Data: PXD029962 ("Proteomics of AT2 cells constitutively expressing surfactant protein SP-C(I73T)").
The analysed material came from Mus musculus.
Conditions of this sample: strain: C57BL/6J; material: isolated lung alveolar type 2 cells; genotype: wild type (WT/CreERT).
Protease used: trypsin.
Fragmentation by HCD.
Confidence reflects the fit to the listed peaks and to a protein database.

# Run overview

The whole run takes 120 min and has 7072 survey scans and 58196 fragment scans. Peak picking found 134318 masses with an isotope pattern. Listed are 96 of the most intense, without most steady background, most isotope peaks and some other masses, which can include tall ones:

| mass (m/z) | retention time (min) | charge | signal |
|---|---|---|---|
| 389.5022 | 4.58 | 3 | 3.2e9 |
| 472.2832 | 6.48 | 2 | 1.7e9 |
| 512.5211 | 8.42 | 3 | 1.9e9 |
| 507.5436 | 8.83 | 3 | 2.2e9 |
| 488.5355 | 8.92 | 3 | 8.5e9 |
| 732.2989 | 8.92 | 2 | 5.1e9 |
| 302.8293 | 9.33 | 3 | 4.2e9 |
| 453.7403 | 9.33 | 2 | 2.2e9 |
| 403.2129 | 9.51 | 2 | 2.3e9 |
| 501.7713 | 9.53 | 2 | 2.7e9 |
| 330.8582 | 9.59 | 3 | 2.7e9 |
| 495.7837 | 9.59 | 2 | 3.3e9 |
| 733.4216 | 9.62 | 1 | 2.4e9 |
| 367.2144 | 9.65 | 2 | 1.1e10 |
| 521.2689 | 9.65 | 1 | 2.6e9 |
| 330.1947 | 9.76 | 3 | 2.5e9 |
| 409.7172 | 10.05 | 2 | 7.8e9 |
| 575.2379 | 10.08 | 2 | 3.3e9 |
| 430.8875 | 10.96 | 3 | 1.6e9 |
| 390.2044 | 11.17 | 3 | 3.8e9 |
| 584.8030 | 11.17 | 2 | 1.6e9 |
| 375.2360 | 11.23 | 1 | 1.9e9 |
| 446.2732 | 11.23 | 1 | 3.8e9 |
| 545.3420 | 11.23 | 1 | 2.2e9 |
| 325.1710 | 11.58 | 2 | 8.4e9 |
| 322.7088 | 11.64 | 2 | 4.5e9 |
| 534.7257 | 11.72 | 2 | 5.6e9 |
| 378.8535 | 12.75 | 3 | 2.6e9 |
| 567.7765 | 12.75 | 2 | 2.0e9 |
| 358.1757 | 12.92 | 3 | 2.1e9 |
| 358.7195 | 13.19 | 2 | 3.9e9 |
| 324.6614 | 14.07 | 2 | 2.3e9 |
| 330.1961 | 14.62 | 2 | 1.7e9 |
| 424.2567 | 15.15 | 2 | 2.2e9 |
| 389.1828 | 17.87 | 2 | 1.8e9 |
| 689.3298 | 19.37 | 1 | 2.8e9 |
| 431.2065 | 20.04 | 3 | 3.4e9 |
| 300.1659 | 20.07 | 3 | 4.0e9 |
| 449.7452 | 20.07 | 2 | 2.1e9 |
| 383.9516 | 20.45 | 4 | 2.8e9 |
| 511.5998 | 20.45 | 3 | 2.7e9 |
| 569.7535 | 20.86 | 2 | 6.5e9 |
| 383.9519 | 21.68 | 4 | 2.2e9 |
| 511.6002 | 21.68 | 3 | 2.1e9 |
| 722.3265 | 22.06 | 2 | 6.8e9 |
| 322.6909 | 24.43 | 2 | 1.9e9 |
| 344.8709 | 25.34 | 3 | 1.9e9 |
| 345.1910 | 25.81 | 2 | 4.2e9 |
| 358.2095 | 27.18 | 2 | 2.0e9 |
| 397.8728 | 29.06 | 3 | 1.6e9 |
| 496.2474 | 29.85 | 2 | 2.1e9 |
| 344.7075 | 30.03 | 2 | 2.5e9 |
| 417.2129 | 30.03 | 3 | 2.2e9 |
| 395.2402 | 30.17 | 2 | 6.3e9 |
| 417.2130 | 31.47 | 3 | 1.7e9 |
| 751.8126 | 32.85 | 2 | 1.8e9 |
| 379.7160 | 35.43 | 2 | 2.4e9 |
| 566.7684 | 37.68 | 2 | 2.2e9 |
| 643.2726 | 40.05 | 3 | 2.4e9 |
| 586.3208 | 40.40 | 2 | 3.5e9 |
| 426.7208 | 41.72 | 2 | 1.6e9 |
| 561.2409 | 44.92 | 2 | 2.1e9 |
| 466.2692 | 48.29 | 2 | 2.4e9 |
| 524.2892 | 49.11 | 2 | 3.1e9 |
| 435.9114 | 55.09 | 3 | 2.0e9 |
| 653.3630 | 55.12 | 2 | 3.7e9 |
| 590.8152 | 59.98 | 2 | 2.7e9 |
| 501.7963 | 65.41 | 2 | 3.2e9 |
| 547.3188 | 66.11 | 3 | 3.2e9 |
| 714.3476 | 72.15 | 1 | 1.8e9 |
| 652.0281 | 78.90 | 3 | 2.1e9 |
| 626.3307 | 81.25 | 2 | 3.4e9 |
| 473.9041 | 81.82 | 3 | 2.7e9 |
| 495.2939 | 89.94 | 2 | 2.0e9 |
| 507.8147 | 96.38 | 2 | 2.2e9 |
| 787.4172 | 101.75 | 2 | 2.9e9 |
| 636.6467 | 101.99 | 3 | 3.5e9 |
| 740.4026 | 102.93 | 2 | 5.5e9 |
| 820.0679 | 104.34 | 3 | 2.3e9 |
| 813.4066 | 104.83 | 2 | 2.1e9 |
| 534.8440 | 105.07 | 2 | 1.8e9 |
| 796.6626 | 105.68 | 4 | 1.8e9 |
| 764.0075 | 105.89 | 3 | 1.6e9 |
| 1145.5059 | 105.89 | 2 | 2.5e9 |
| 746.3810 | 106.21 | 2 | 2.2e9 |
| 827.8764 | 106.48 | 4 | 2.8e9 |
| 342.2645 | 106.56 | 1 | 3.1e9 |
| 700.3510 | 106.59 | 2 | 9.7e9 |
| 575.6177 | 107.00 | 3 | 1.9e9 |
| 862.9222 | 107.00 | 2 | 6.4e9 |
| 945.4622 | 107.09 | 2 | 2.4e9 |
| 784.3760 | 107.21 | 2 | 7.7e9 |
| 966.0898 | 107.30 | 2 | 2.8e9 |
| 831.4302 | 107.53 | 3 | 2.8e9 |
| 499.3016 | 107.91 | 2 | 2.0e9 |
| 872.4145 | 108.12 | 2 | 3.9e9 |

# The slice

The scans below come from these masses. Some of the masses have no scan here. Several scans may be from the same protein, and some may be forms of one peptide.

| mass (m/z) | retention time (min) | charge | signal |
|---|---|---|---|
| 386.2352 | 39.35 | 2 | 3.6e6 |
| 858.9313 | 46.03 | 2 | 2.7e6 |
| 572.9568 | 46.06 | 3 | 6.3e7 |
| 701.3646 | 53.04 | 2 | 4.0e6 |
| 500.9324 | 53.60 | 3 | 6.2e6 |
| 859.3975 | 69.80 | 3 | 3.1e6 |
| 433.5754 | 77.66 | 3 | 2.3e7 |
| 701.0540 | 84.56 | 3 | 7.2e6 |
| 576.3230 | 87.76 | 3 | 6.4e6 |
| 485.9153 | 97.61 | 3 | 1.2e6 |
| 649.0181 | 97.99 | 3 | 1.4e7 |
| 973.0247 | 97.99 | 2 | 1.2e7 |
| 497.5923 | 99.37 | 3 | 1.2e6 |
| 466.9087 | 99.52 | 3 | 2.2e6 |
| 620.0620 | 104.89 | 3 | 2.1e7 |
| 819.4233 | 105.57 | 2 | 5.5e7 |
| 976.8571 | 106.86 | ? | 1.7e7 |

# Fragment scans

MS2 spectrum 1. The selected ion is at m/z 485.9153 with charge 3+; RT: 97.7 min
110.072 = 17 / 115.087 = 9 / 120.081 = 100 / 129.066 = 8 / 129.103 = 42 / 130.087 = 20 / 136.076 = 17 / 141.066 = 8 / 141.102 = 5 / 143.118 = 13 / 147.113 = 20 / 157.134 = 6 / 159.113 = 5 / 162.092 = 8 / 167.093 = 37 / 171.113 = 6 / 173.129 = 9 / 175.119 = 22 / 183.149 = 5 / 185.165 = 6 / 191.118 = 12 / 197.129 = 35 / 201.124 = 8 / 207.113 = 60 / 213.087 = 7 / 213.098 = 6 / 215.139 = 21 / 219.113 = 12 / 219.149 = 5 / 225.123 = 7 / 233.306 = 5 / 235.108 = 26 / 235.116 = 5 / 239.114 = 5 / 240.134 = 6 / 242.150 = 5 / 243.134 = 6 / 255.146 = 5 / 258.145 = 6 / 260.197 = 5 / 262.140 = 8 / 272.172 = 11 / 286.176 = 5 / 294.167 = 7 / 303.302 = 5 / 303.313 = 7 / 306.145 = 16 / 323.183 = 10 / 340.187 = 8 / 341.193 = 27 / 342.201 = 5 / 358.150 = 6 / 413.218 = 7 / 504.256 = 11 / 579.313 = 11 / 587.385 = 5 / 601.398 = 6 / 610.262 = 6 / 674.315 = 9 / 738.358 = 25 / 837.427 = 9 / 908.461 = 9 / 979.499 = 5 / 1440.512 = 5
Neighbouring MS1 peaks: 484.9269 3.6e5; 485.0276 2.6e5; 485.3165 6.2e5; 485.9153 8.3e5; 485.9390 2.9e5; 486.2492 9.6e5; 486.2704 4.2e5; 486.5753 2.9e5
Proposed sequence: ELSFAAVSFYH[+57.0215]K [0.90]
Annotated peaks: 147.113 y1+; 341.193 y2+; 504.256 y3+; 738.358 y5+; 837.427 y6+; 908.461 y7+; 979.499 y8+; 243.134 b2+; 129.103 y1-H2O+; 130.087 y1-NH3+; 323.183 y2-H2O+; 225.123 b2-H2O+; 215.139 a2+; 240.134 internal AVS-H2O; 242.150 internal AAV; 258.145 internal AVS; 306.145 internal SFA; 110.072 immonium H; 120.081 immonium F; 136.076 immonium Y

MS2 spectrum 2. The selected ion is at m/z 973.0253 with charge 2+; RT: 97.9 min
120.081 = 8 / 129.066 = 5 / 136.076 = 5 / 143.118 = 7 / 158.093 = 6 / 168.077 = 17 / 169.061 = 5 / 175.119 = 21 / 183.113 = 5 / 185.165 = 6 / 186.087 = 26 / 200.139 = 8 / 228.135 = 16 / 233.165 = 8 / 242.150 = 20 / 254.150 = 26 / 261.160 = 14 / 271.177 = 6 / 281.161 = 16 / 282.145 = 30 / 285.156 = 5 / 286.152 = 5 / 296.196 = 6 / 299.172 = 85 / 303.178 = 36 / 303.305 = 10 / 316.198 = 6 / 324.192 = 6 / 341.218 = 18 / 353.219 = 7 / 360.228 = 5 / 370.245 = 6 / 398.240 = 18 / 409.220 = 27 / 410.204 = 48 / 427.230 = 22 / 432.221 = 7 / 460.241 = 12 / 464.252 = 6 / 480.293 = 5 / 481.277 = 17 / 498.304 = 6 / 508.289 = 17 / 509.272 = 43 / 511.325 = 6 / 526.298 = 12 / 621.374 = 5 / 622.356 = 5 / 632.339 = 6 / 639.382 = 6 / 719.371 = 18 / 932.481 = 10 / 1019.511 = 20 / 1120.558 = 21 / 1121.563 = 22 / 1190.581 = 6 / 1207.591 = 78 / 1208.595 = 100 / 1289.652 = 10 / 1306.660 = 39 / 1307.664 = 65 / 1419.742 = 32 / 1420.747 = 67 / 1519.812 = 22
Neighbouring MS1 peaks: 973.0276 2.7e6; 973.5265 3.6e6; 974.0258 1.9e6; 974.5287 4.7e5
Proposed sequence: QGIQVLVSTSNVSSLEGAR [0.99]
Annotated peaks: 175.119 y1+; 303.178 y3+; 432.221 y4+; 632.339 y6+; 719.371 y7+; 932.481 y9+; 1019.511 y10+; 1120.558 y11+; 1207.591 y12+; 1306.660 y13+; 1419.742 y14+; 186.087 b2+; 299.172 b3+; 427.230 b4+; 526.298 b5+; 639.382 b6+; 286.152 y3-NH3+; 168.077 b2-H2O+; 169.061 b2-NH3+; 281.161 b3-H2O+; 282.145 b3-NH3+; 409.220 b4-H2O+; 410.204 b4-NH3+; 508.289 b5-H2O+; 509.272 b5-NH3+; 621.374 b6-H2O+; 622.356 b6-NH3+; 158.093 a2+; 271.177 a3+; 498.304 a5+; 129.066 internal GA; 200.139 internal QV-CO; 228.135 internal QV; 242.150 internal IQ; 341.218 internal IQV; 398.240 internal GIQV; 1121.563 y11+ isotope; 1208.595 y12+ isotope

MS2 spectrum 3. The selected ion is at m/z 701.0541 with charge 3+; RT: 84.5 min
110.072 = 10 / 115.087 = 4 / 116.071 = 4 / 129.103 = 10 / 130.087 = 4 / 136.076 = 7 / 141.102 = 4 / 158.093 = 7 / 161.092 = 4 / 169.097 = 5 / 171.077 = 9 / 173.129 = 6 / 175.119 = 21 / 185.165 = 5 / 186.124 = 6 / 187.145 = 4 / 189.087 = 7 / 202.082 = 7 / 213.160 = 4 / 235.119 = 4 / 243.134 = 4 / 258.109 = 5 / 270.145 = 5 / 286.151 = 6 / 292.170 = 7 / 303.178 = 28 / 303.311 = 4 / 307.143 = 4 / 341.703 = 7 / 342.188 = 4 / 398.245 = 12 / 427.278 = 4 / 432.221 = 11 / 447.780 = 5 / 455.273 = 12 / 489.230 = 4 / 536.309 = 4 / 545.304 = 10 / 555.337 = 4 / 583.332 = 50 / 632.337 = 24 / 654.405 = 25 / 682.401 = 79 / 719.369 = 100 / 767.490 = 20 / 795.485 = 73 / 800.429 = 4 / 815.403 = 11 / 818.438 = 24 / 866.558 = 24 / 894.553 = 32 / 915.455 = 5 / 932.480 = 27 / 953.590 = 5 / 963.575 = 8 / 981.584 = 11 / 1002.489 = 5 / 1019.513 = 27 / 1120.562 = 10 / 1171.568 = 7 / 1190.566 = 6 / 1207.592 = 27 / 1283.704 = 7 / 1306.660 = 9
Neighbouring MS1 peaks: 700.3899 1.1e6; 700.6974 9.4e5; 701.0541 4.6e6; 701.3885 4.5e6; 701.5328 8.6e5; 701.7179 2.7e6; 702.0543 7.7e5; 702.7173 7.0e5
Relative to scan 2, the neutral mass is about 156.10 Da heavier. Recurring here: that scan's y4+, y6+, y7+, y9+, y10+, y11+, y12+ and y13+. Shifted by that mass: scan 2's b2+ to 342.188 (b3+ here), b3+ to 455.273 (b4+ here), b4+ to 583.332 (b5+ here), b5+ to 682.401 (b6+ here), b6+ to 795.485 (b7+ here).
Proposed sequence: RQGIQVLVSTSNVSSLEGAR [0.99]
Annotated peaks: 175.119 y1+; 303.178 y3+; 432.221 y4+; 545.304 y5+; 632.337 y6+; 719.369 y7+; 818.438 y8+; 932.480 y9+; 1019.513 y10+; 1120.562 y11+; 1207.592 y12+; 1306.660 y13+; 342.188 b3+; 455.273 b4+; 583.332 b5+; 292.170 b5++; 682.401 b6+; 341.703 b6++; 795.485 b7+; 398.245 b7++; 894.553 b8+; 447.780 b8++; 981.584 b9+; 1283.704 b12+; 158.093 y1-NH3+; 286.151 y3-NH3+; 800.429 y8-H2O+; 915.455 y9-NH3+; 1002.489 y10-NH3+; 1190.566 y12-NH3+; 963.575 b9-H2O+; 427.278 a4+; 555.337 a5+; 654.405 a6+; 767.490 a7+; 866.558 a8+; 953.590 a9+; 161.092 internal ST-CO; 171.077 internal ST-H2O; 185.165 internal VL-CO; 189.087 internal ST; 202.082 internal SN; 213.160 internal VL; 243.134 internal LE; 258.109 internal EGA

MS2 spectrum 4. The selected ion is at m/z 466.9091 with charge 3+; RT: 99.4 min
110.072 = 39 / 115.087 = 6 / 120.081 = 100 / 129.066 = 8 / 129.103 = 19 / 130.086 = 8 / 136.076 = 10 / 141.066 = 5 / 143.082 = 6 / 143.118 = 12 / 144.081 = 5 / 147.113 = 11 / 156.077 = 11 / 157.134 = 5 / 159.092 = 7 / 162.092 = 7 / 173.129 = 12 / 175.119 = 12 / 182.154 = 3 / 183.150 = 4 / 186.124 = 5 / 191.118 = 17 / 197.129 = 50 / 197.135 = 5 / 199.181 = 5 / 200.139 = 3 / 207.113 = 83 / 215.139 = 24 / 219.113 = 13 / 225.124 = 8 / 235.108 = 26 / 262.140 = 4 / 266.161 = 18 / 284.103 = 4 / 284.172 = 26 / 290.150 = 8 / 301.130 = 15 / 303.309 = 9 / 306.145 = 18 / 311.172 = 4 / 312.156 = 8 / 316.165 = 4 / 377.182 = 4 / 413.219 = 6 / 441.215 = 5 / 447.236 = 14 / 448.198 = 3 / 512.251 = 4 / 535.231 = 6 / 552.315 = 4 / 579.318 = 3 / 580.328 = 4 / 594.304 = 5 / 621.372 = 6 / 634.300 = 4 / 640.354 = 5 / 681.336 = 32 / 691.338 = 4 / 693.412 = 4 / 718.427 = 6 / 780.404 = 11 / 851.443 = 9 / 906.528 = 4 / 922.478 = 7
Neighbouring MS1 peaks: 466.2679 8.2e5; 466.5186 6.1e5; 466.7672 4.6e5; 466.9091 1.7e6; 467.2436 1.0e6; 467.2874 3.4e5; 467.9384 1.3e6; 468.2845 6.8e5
Relative to scan 1, this peptide measures about 57.02 Da lighter. Recurring here: that scan's y1+. Moved by the same mass: that scan's y2+ to 284.172, y3+ to 447.236, y5+ to 681.336, y6+ to 780.404, y7+ to 851.443.
Proposed sequence: ELSFAAVSFYHK [0.99]
Annotated peaks: 147.113 y1+; 284.172 y2+; 447.236 y3+; 594.304 y4+; 681.336 y5+; 780.404 y6+; 851.443 y7+; 922.478 y8+; 129.103 y1-H2O+; 130.086 y1-NH3+; 266.161 y2-H2O+; 225.124 b2-H2O+; 312.156 b3-H2O+; 215.139 a2+; 290.150 internal FAA; 306.145 internal SFA; 377.182 internal SFAA; 448.198 internal FYH; 535.231 internal SFYH; 110.072 immonium H; 120.081 immonium F; 136.076 immonium Y

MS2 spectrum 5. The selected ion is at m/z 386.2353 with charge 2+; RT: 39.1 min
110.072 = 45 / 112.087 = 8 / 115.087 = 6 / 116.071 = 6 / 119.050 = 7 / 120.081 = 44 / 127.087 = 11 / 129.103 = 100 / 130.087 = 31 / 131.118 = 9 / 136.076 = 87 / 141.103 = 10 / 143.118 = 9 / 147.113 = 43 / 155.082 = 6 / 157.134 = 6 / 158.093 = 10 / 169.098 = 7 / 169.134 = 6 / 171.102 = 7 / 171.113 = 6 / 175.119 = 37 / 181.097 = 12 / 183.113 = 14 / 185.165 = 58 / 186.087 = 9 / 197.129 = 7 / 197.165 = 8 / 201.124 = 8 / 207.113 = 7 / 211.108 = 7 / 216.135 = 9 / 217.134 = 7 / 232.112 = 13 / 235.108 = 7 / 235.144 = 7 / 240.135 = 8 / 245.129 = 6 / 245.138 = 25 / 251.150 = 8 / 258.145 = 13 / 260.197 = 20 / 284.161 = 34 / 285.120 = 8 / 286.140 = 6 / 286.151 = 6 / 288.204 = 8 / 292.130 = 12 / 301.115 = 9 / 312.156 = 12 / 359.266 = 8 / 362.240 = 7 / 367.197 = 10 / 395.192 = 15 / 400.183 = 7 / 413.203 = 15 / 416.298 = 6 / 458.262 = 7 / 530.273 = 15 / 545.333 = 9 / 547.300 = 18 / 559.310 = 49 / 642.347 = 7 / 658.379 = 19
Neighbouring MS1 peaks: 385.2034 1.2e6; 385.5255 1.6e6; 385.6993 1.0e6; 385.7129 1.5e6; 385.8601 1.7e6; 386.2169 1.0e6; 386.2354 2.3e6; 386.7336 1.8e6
Proposed sequence: PLDSVLK [0.15]; or SPLDVLK [0.05]; or SPLDVIK [0.05]; or other [0.75]
Annotated peaks for the first candidate: 147.113 y1+; 260.197 y2+; 359.266 y3+; 413.203 b4+; 129.103 y1-H2O+; 130.087 y1-NH3+; 395.192 b4-H2O+

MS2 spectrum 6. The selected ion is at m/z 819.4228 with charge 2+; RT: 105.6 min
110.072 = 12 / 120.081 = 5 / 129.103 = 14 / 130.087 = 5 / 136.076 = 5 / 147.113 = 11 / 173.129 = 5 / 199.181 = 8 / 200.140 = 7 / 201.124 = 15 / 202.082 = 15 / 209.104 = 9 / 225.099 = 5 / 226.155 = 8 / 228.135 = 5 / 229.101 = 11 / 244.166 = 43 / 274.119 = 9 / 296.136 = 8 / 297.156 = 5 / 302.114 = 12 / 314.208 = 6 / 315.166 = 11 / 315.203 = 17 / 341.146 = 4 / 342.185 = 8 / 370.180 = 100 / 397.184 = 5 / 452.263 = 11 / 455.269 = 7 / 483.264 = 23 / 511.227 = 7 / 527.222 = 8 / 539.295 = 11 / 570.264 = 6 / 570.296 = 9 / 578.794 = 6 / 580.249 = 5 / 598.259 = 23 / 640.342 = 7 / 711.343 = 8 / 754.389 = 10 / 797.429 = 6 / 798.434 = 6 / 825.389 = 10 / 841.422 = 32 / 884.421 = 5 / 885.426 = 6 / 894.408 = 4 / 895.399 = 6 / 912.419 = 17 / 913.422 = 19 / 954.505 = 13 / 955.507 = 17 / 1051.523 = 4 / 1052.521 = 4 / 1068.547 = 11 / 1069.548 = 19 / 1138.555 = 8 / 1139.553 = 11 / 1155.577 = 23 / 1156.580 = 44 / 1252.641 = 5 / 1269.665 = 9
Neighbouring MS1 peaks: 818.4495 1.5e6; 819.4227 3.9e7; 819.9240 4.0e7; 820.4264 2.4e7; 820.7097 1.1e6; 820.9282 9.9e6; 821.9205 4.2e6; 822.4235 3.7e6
Proposed sequence: C[+39.9949]ILLSNLSNTSHAPK [0.70]; or other [0.30]
Annotated peaks: 147.113 y1+; 244.166 y2+; 315.203 y3+; 452.263 y4+; 539.295 y5+; 640.342 y6+; 754.389 y7+; 841.422 y8+; 954.505 y9+; 1068.547 y10+; 1155.577 y11+; 370.180 b3+; 483.264 b4+; 570.296 b5+; 797.429 b7+; 129.103 y1-H2O+; 130.087 y1-NH3+; 226.155 y2-H2O+; 1051.523 y10-NH3+; 1138.555 y11-NH3+; 229.101 a2+; 342.185 a3+; 455.269 a4+; 173.129 internal LS-CO; 200.140 internal NL-CO; 201.124 internal LS; 202.082 internal SN; 209.104 internal HA; 225.099 internal SH; 228.135 internal NL; 296.136 internal SHA; 297.156 internal LSN-H2O; 314.208 internal LLS; 315.166 internal LSN; 397.184 internal TSHA; 110.072 immonium H; 1052.521 y10-NH3+ isotope

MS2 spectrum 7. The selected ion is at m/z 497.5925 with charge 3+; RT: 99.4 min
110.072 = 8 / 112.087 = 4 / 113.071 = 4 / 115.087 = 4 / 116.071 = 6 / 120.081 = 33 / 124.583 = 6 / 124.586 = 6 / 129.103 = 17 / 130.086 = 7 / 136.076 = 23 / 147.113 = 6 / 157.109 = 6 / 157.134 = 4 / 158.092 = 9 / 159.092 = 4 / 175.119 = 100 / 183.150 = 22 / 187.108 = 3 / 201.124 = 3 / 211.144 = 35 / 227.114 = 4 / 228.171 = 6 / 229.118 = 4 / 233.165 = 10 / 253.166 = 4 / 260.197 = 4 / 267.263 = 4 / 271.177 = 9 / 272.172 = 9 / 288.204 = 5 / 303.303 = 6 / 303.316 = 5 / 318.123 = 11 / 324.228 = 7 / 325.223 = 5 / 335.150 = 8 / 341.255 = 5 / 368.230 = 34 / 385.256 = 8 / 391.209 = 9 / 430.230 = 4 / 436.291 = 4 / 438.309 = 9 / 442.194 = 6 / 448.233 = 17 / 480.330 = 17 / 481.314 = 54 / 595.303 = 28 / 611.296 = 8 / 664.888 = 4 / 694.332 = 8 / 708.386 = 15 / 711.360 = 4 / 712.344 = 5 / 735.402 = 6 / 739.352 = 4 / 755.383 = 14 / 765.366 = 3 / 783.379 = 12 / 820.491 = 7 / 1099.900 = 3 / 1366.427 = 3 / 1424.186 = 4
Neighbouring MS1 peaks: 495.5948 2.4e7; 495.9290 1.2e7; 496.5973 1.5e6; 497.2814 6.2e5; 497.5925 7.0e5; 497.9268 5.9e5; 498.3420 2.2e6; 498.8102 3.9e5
Proposed sequence: RSFYGTALFLC[+57.0215]R [0.99]
Annotated peaks: 175.119 y1+; 335.150 y2+; 448.233 y3+; 595.303 y4+; 708.386 y5+; 391.209 b3+; 611.296 b5+; 712.344 b6+; 783.379 b7+; 157.109 y1-H2O+; 158.092 y1-NH3+; 318.123 y2-NH3+; 227.114 b2-NH3+; 694.332 b6-H2O+; 765.366 b7-H2O+; 755.383 a7+; 112.087 immonium R-NH3; 120.081 immonium F; 136.076 immonium Y

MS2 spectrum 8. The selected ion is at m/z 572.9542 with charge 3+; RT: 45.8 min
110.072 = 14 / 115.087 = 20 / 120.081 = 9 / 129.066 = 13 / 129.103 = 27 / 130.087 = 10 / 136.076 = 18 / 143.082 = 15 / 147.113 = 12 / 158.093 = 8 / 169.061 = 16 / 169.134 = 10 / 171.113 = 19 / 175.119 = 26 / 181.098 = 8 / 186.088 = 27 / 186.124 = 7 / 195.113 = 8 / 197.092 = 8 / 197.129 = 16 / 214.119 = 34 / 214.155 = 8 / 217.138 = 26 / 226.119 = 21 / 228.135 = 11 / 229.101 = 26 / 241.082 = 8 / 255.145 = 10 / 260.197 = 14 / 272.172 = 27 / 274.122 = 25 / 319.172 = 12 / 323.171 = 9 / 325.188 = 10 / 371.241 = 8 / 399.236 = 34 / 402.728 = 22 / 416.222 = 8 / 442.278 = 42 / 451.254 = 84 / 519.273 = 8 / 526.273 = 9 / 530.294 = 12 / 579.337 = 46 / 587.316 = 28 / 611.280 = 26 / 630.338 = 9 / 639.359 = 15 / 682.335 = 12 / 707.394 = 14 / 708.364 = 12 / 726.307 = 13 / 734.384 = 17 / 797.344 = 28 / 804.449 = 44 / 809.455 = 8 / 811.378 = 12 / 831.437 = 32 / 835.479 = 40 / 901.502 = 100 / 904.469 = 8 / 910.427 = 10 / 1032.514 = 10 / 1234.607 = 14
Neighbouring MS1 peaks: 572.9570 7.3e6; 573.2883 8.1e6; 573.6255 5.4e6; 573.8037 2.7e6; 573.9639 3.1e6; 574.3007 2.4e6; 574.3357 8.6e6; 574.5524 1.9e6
Proposed sequence: AAMLGQEDPPQHGLPR [0.99]
Annotated peaks: 175.119 y1+; 272.172 y2+; 442.278 y4+; 579.337 y5+; 707.394 y6+; 804.449 y7+; 402.728 y7++; 901.502 y8+; 451.254 y8++; 143.082 b2+; 274.122 b3+; 158.093 y1-NH3+; 255.145 y2-NH3+; 115.087 a2+; 323.171 internal PPQ; 630.338 internal PPQHGL; 110.072 immonium H

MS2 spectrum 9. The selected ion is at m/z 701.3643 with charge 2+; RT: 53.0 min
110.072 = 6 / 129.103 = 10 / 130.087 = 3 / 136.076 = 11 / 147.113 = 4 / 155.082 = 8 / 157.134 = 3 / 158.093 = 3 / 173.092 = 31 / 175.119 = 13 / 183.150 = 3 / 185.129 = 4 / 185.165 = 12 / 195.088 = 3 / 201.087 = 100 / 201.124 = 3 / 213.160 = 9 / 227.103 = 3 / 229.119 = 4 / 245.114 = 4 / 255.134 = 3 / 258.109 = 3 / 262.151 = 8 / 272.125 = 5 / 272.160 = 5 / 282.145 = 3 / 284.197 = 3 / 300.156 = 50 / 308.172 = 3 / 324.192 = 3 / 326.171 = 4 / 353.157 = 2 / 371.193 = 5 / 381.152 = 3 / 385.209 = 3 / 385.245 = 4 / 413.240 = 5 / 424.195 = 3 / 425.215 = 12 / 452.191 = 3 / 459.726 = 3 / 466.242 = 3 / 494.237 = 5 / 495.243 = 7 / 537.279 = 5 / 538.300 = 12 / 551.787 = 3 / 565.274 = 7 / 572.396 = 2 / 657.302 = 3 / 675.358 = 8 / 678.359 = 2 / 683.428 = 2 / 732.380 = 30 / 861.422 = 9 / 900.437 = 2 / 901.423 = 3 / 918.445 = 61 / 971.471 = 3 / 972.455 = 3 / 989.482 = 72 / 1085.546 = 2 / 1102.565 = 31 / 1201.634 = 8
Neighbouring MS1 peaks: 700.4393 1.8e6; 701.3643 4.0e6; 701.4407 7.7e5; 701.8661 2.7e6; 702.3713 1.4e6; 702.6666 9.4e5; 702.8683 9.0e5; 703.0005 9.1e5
Proposed sequence: AEVLAGEGHLYSR [0.99]
Annotated peaks: 175.119 y1+; 262.151 y2+; 425.215 y3+; 538.300 y4+; 675.358 y5+; 732.380 y6+; 861.422 y7+; 918.445 y8+; 459.726 y8++; 989.482 y9+; 495.243 y9++; 1102.565 y10+; 551.787 y10++; 1201.634 y11+; 201.087 b2+; 300.156 b3+; 413.240 b4+; 158.093 y1-NH3+; 900.437 y8-H2O+; 901.423 y8-NH3+; 971.471 y9-H2O+; 972.455 y9-NH3+; 1085.546 y10-NH3+; 282.145 b3-H2O+; 173.092 a2+; 272.160 a3+; 385.245 a4+; 157.134 internal LA-CO; 185.129 internal LA; 185.165 internal VL-CO; 195.088 internal GH; 201.124 internal EV-CO; 213.160 internal VL; 229.119 internal EV; 258.109 internal AGE; 284.197 internal VLA; 308.172 internal GHL; 371.193 internal LAGE; 381.152 internal GEGH; 110.072 immonium H; 136.076 immonium Y

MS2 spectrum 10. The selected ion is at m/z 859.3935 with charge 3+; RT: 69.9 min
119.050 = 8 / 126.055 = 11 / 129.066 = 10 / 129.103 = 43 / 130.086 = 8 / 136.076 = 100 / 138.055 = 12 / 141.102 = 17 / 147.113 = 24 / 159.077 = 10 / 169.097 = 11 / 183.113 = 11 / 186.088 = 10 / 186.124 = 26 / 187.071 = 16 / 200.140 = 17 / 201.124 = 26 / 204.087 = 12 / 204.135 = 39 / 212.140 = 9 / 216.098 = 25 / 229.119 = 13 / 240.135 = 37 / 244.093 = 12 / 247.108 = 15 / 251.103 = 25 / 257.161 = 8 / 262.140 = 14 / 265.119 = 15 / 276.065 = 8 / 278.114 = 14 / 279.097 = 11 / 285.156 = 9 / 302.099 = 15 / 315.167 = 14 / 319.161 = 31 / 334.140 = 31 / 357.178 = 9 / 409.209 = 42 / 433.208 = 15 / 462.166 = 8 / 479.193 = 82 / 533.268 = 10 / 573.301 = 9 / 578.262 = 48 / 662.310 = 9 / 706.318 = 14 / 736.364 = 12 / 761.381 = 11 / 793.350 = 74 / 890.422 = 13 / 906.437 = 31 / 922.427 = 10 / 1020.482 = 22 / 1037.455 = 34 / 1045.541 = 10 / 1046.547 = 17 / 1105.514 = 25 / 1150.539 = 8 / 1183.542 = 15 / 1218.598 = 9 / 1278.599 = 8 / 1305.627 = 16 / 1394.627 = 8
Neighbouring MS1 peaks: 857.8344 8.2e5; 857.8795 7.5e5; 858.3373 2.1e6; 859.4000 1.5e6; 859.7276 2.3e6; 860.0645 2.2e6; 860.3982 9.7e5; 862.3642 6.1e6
Proposed sequence: AK[+57.0215]TGGTYGEDLGADYNLSQVC[+57.0215]DGK [0.60]; or [+57.0215]-AKTGGTYGEDLGADYNLSQVC[+57.0215]DGK [0.20]; or other [0.20]
Annotated peaks for the first candidate: 147.113 y1+; 204.135 y2+; 319.161 y3+; 479.193 y4+; 578.262 y5+; 706.318 y6+; 793.350 y7+; 906.437 y8+; 1020.482 y9+; 1183.542 y10+; 257.161 b2+; 573.301 b6+; 736.364 b7+; 922.427 b9+; 1037.455 b10+; 1150.539 b11+; 1278.599 b13+; 129.103 y1-H2O+; 130.086 y1-NH3+; 186.124 y2-H2O+; 462.166 y4-NH3+; 240.135 b2-NH3+; 129.066 internal GA; 159.077 internal TG; 183.113 internal LS-H2O; 187.071 internal GE; 201.124 internal LS; 216.098 internal SQ; 229.119 internal DL; 244.093 internal GAD; 247.108 internal TY-H2O; 251.103 internal DY-CO; 265.119 internal TY; 276.065 internal C[+57.0215]D; 278.114 internal YN; 279.097 internal DY; 302.099 internal GED; 315.167 internal NLS; 357.178 internal DLGA; 136.076 immonium Y

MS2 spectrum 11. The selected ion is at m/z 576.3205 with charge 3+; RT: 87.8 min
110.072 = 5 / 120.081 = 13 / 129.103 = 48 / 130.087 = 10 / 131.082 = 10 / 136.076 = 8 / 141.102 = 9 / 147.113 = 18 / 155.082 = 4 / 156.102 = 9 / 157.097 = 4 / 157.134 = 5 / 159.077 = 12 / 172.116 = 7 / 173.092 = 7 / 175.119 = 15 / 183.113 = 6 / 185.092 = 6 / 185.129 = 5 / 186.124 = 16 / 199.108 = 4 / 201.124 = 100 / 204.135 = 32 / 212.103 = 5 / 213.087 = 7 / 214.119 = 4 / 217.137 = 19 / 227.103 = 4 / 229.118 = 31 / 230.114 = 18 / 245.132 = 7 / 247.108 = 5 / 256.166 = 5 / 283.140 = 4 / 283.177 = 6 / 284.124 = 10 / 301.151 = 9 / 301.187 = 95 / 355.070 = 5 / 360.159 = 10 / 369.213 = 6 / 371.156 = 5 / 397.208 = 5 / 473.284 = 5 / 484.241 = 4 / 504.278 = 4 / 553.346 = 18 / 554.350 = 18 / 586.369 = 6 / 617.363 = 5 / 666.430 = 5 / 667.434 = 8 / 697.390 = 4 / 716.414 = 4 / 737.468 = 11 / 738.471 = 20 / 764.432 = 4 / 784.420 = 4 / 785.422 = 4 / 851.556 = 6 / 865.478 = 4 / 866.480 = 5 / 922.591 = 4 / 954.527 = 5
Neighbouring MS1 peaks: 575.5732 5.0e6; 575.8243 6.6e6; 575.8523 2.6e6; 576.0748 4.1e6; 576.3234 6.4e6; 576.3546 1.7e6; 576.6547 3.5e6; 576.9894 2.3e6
Proposed sequence: DIMLATGKLSPDAIPGK [0.90]
Annotated peaks: 147.113 y1+; 204.135 y2+; 301.187 y3+; 697.390 y7+; 784.420 y8+; 229.118 b2+; 360.159 b3+; 129.103 y1-H2O+; 130.087 y1-NH3+; 186.124 y2-H2O+; 283.177 y3-H2O+; 201.124 a2+; 284.124 internal PDA; 371.156 internal SPDA; 397.208 internal PDAI
Further peaks fit a co-eluting peptide: SAAAIALPPIAR, 2+, precursor 575.85. Ions: 159.077 b2+; 175.119 y1+; 230.114 b3+; 301.151 b4+; 553.346 y5+; 666.430 y6+; 737.468 y7+

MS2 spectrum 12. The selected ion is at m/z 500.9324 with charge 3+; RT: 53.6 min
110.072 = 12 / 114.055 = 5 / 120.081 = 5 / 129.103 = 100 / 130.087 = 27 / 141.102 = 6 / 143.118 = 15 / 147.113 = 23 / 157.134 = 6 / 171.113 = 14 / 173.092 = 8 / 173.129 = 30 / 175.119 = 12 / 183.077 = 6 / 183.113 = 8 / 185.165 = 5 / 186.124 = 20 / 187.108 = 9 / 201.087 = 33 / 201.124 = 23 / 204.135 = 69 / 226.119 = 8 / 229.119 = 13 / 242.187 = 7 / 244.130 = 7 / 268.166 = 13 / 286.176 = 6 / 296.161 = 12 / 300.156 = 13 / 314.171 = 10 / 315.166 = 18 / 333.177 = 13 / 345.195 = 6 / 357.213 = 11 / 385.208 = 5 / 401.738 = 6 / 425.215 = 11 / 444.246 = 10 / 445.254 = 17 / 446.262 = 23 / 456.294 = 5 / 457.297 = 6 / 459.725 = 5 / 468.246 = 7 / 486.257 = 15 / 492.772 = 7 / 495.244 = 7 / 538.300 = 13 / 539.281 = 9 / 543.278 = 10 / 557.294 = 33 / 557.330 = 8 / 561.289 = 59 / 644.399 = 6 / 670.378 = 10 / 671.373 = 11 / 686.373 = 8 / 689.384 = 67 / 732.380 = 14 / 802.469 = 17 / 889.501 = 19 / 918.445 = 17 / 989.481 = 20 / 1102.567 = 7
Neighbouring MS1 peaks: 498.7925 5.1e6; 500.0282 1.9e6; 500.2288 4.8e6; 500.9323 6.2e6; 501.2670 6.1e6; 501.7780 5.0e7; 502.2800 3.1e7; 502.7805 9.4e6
Relative to scan 9, this peptide measures about 99.06 Da heavier. Recurring here: scan 9's y3+, y4+, y6+, y8+, y8++, y9+, y9++ and y10+. Shifted by that mass: scan 9's b2+ to 300.156 (b3+ here).
Proposed sequence: VAEVLAGEGHLYSR [0.99]
Annotated peaks: 175.119 y1+; 425.215 y3+; 538.300 y4+; 732.380 y6+; 918.445 y8+; 459.725 y8++; 989.481 y9+; 495.244 y9++; 1102.567 y10+; 171.113 b2+; 300.156 b3+; 543.278 y10-NH3++; 143.118 a2+; 110.072 immonium H

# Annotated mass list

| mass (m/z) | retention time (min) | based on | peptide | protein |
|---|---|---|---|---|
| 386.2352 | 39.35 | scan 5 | PLDSVLK (only a guess) | - |
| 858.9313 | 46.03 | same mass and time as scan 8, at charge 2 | AAMLGQEDPPQHGLPR | Fasn |
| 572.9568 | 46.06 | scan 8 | AAMLGQEDPPQHGLPR | Fasn |
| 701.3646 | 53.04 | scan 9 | AEVLAGEGHLYSR | Fasn |
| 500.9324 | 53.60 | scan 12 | VAEVLAGEGHLYSR | Fasn |
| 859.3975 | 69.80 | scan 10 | AK[+57.0215]TGGTYGEDLGADYNLSQVC[+57.0215]DGK (uncertain) | Fasn, if the peptide is right |
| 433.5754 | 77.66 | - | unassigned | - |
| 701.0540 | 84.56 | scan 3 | RQGIQVLVSTSNVSSLEGAR | Fasn |
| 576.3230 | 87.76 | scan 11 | DIMLATGKLSPDAIPGK | Fasn |
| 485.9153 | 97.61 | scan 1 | ELSFAAVSFYH[+57.0215]K | Fasn |
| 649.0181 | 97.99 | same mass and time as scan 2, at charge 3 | QGIQVLVSTSNVSSLEGAR | Fasn |
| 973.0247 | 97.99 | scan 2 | QGIQVLVSTSNVSSLEGAR | Fasn |
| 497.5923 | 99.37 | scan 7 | RSFYGTALFLC[+57.0215]R | Fasn |
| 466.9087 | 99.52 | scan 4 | ELSFAAVSFYHK | Fasn |
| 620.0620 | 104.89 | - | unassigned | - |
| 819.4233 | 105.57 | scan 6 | C[+39.9949]ILLSNLSNTSHAPK (uncertain) | Fasn, if the peptide is right |
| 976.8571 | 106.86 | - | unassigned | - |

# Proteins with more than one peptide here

- Scans 1, 2, 3, 4, 7, 8, 9, 11 and 12: 8 peptides of Fatty acid synthase (Fasn, P19096). These scans cover residues 1160-1175, 1237-1250, 1387-1398, 1568-1584, 1927-1946 and 2408-2419 of its 2504 residues. Scans 6 and 10 may belong here too.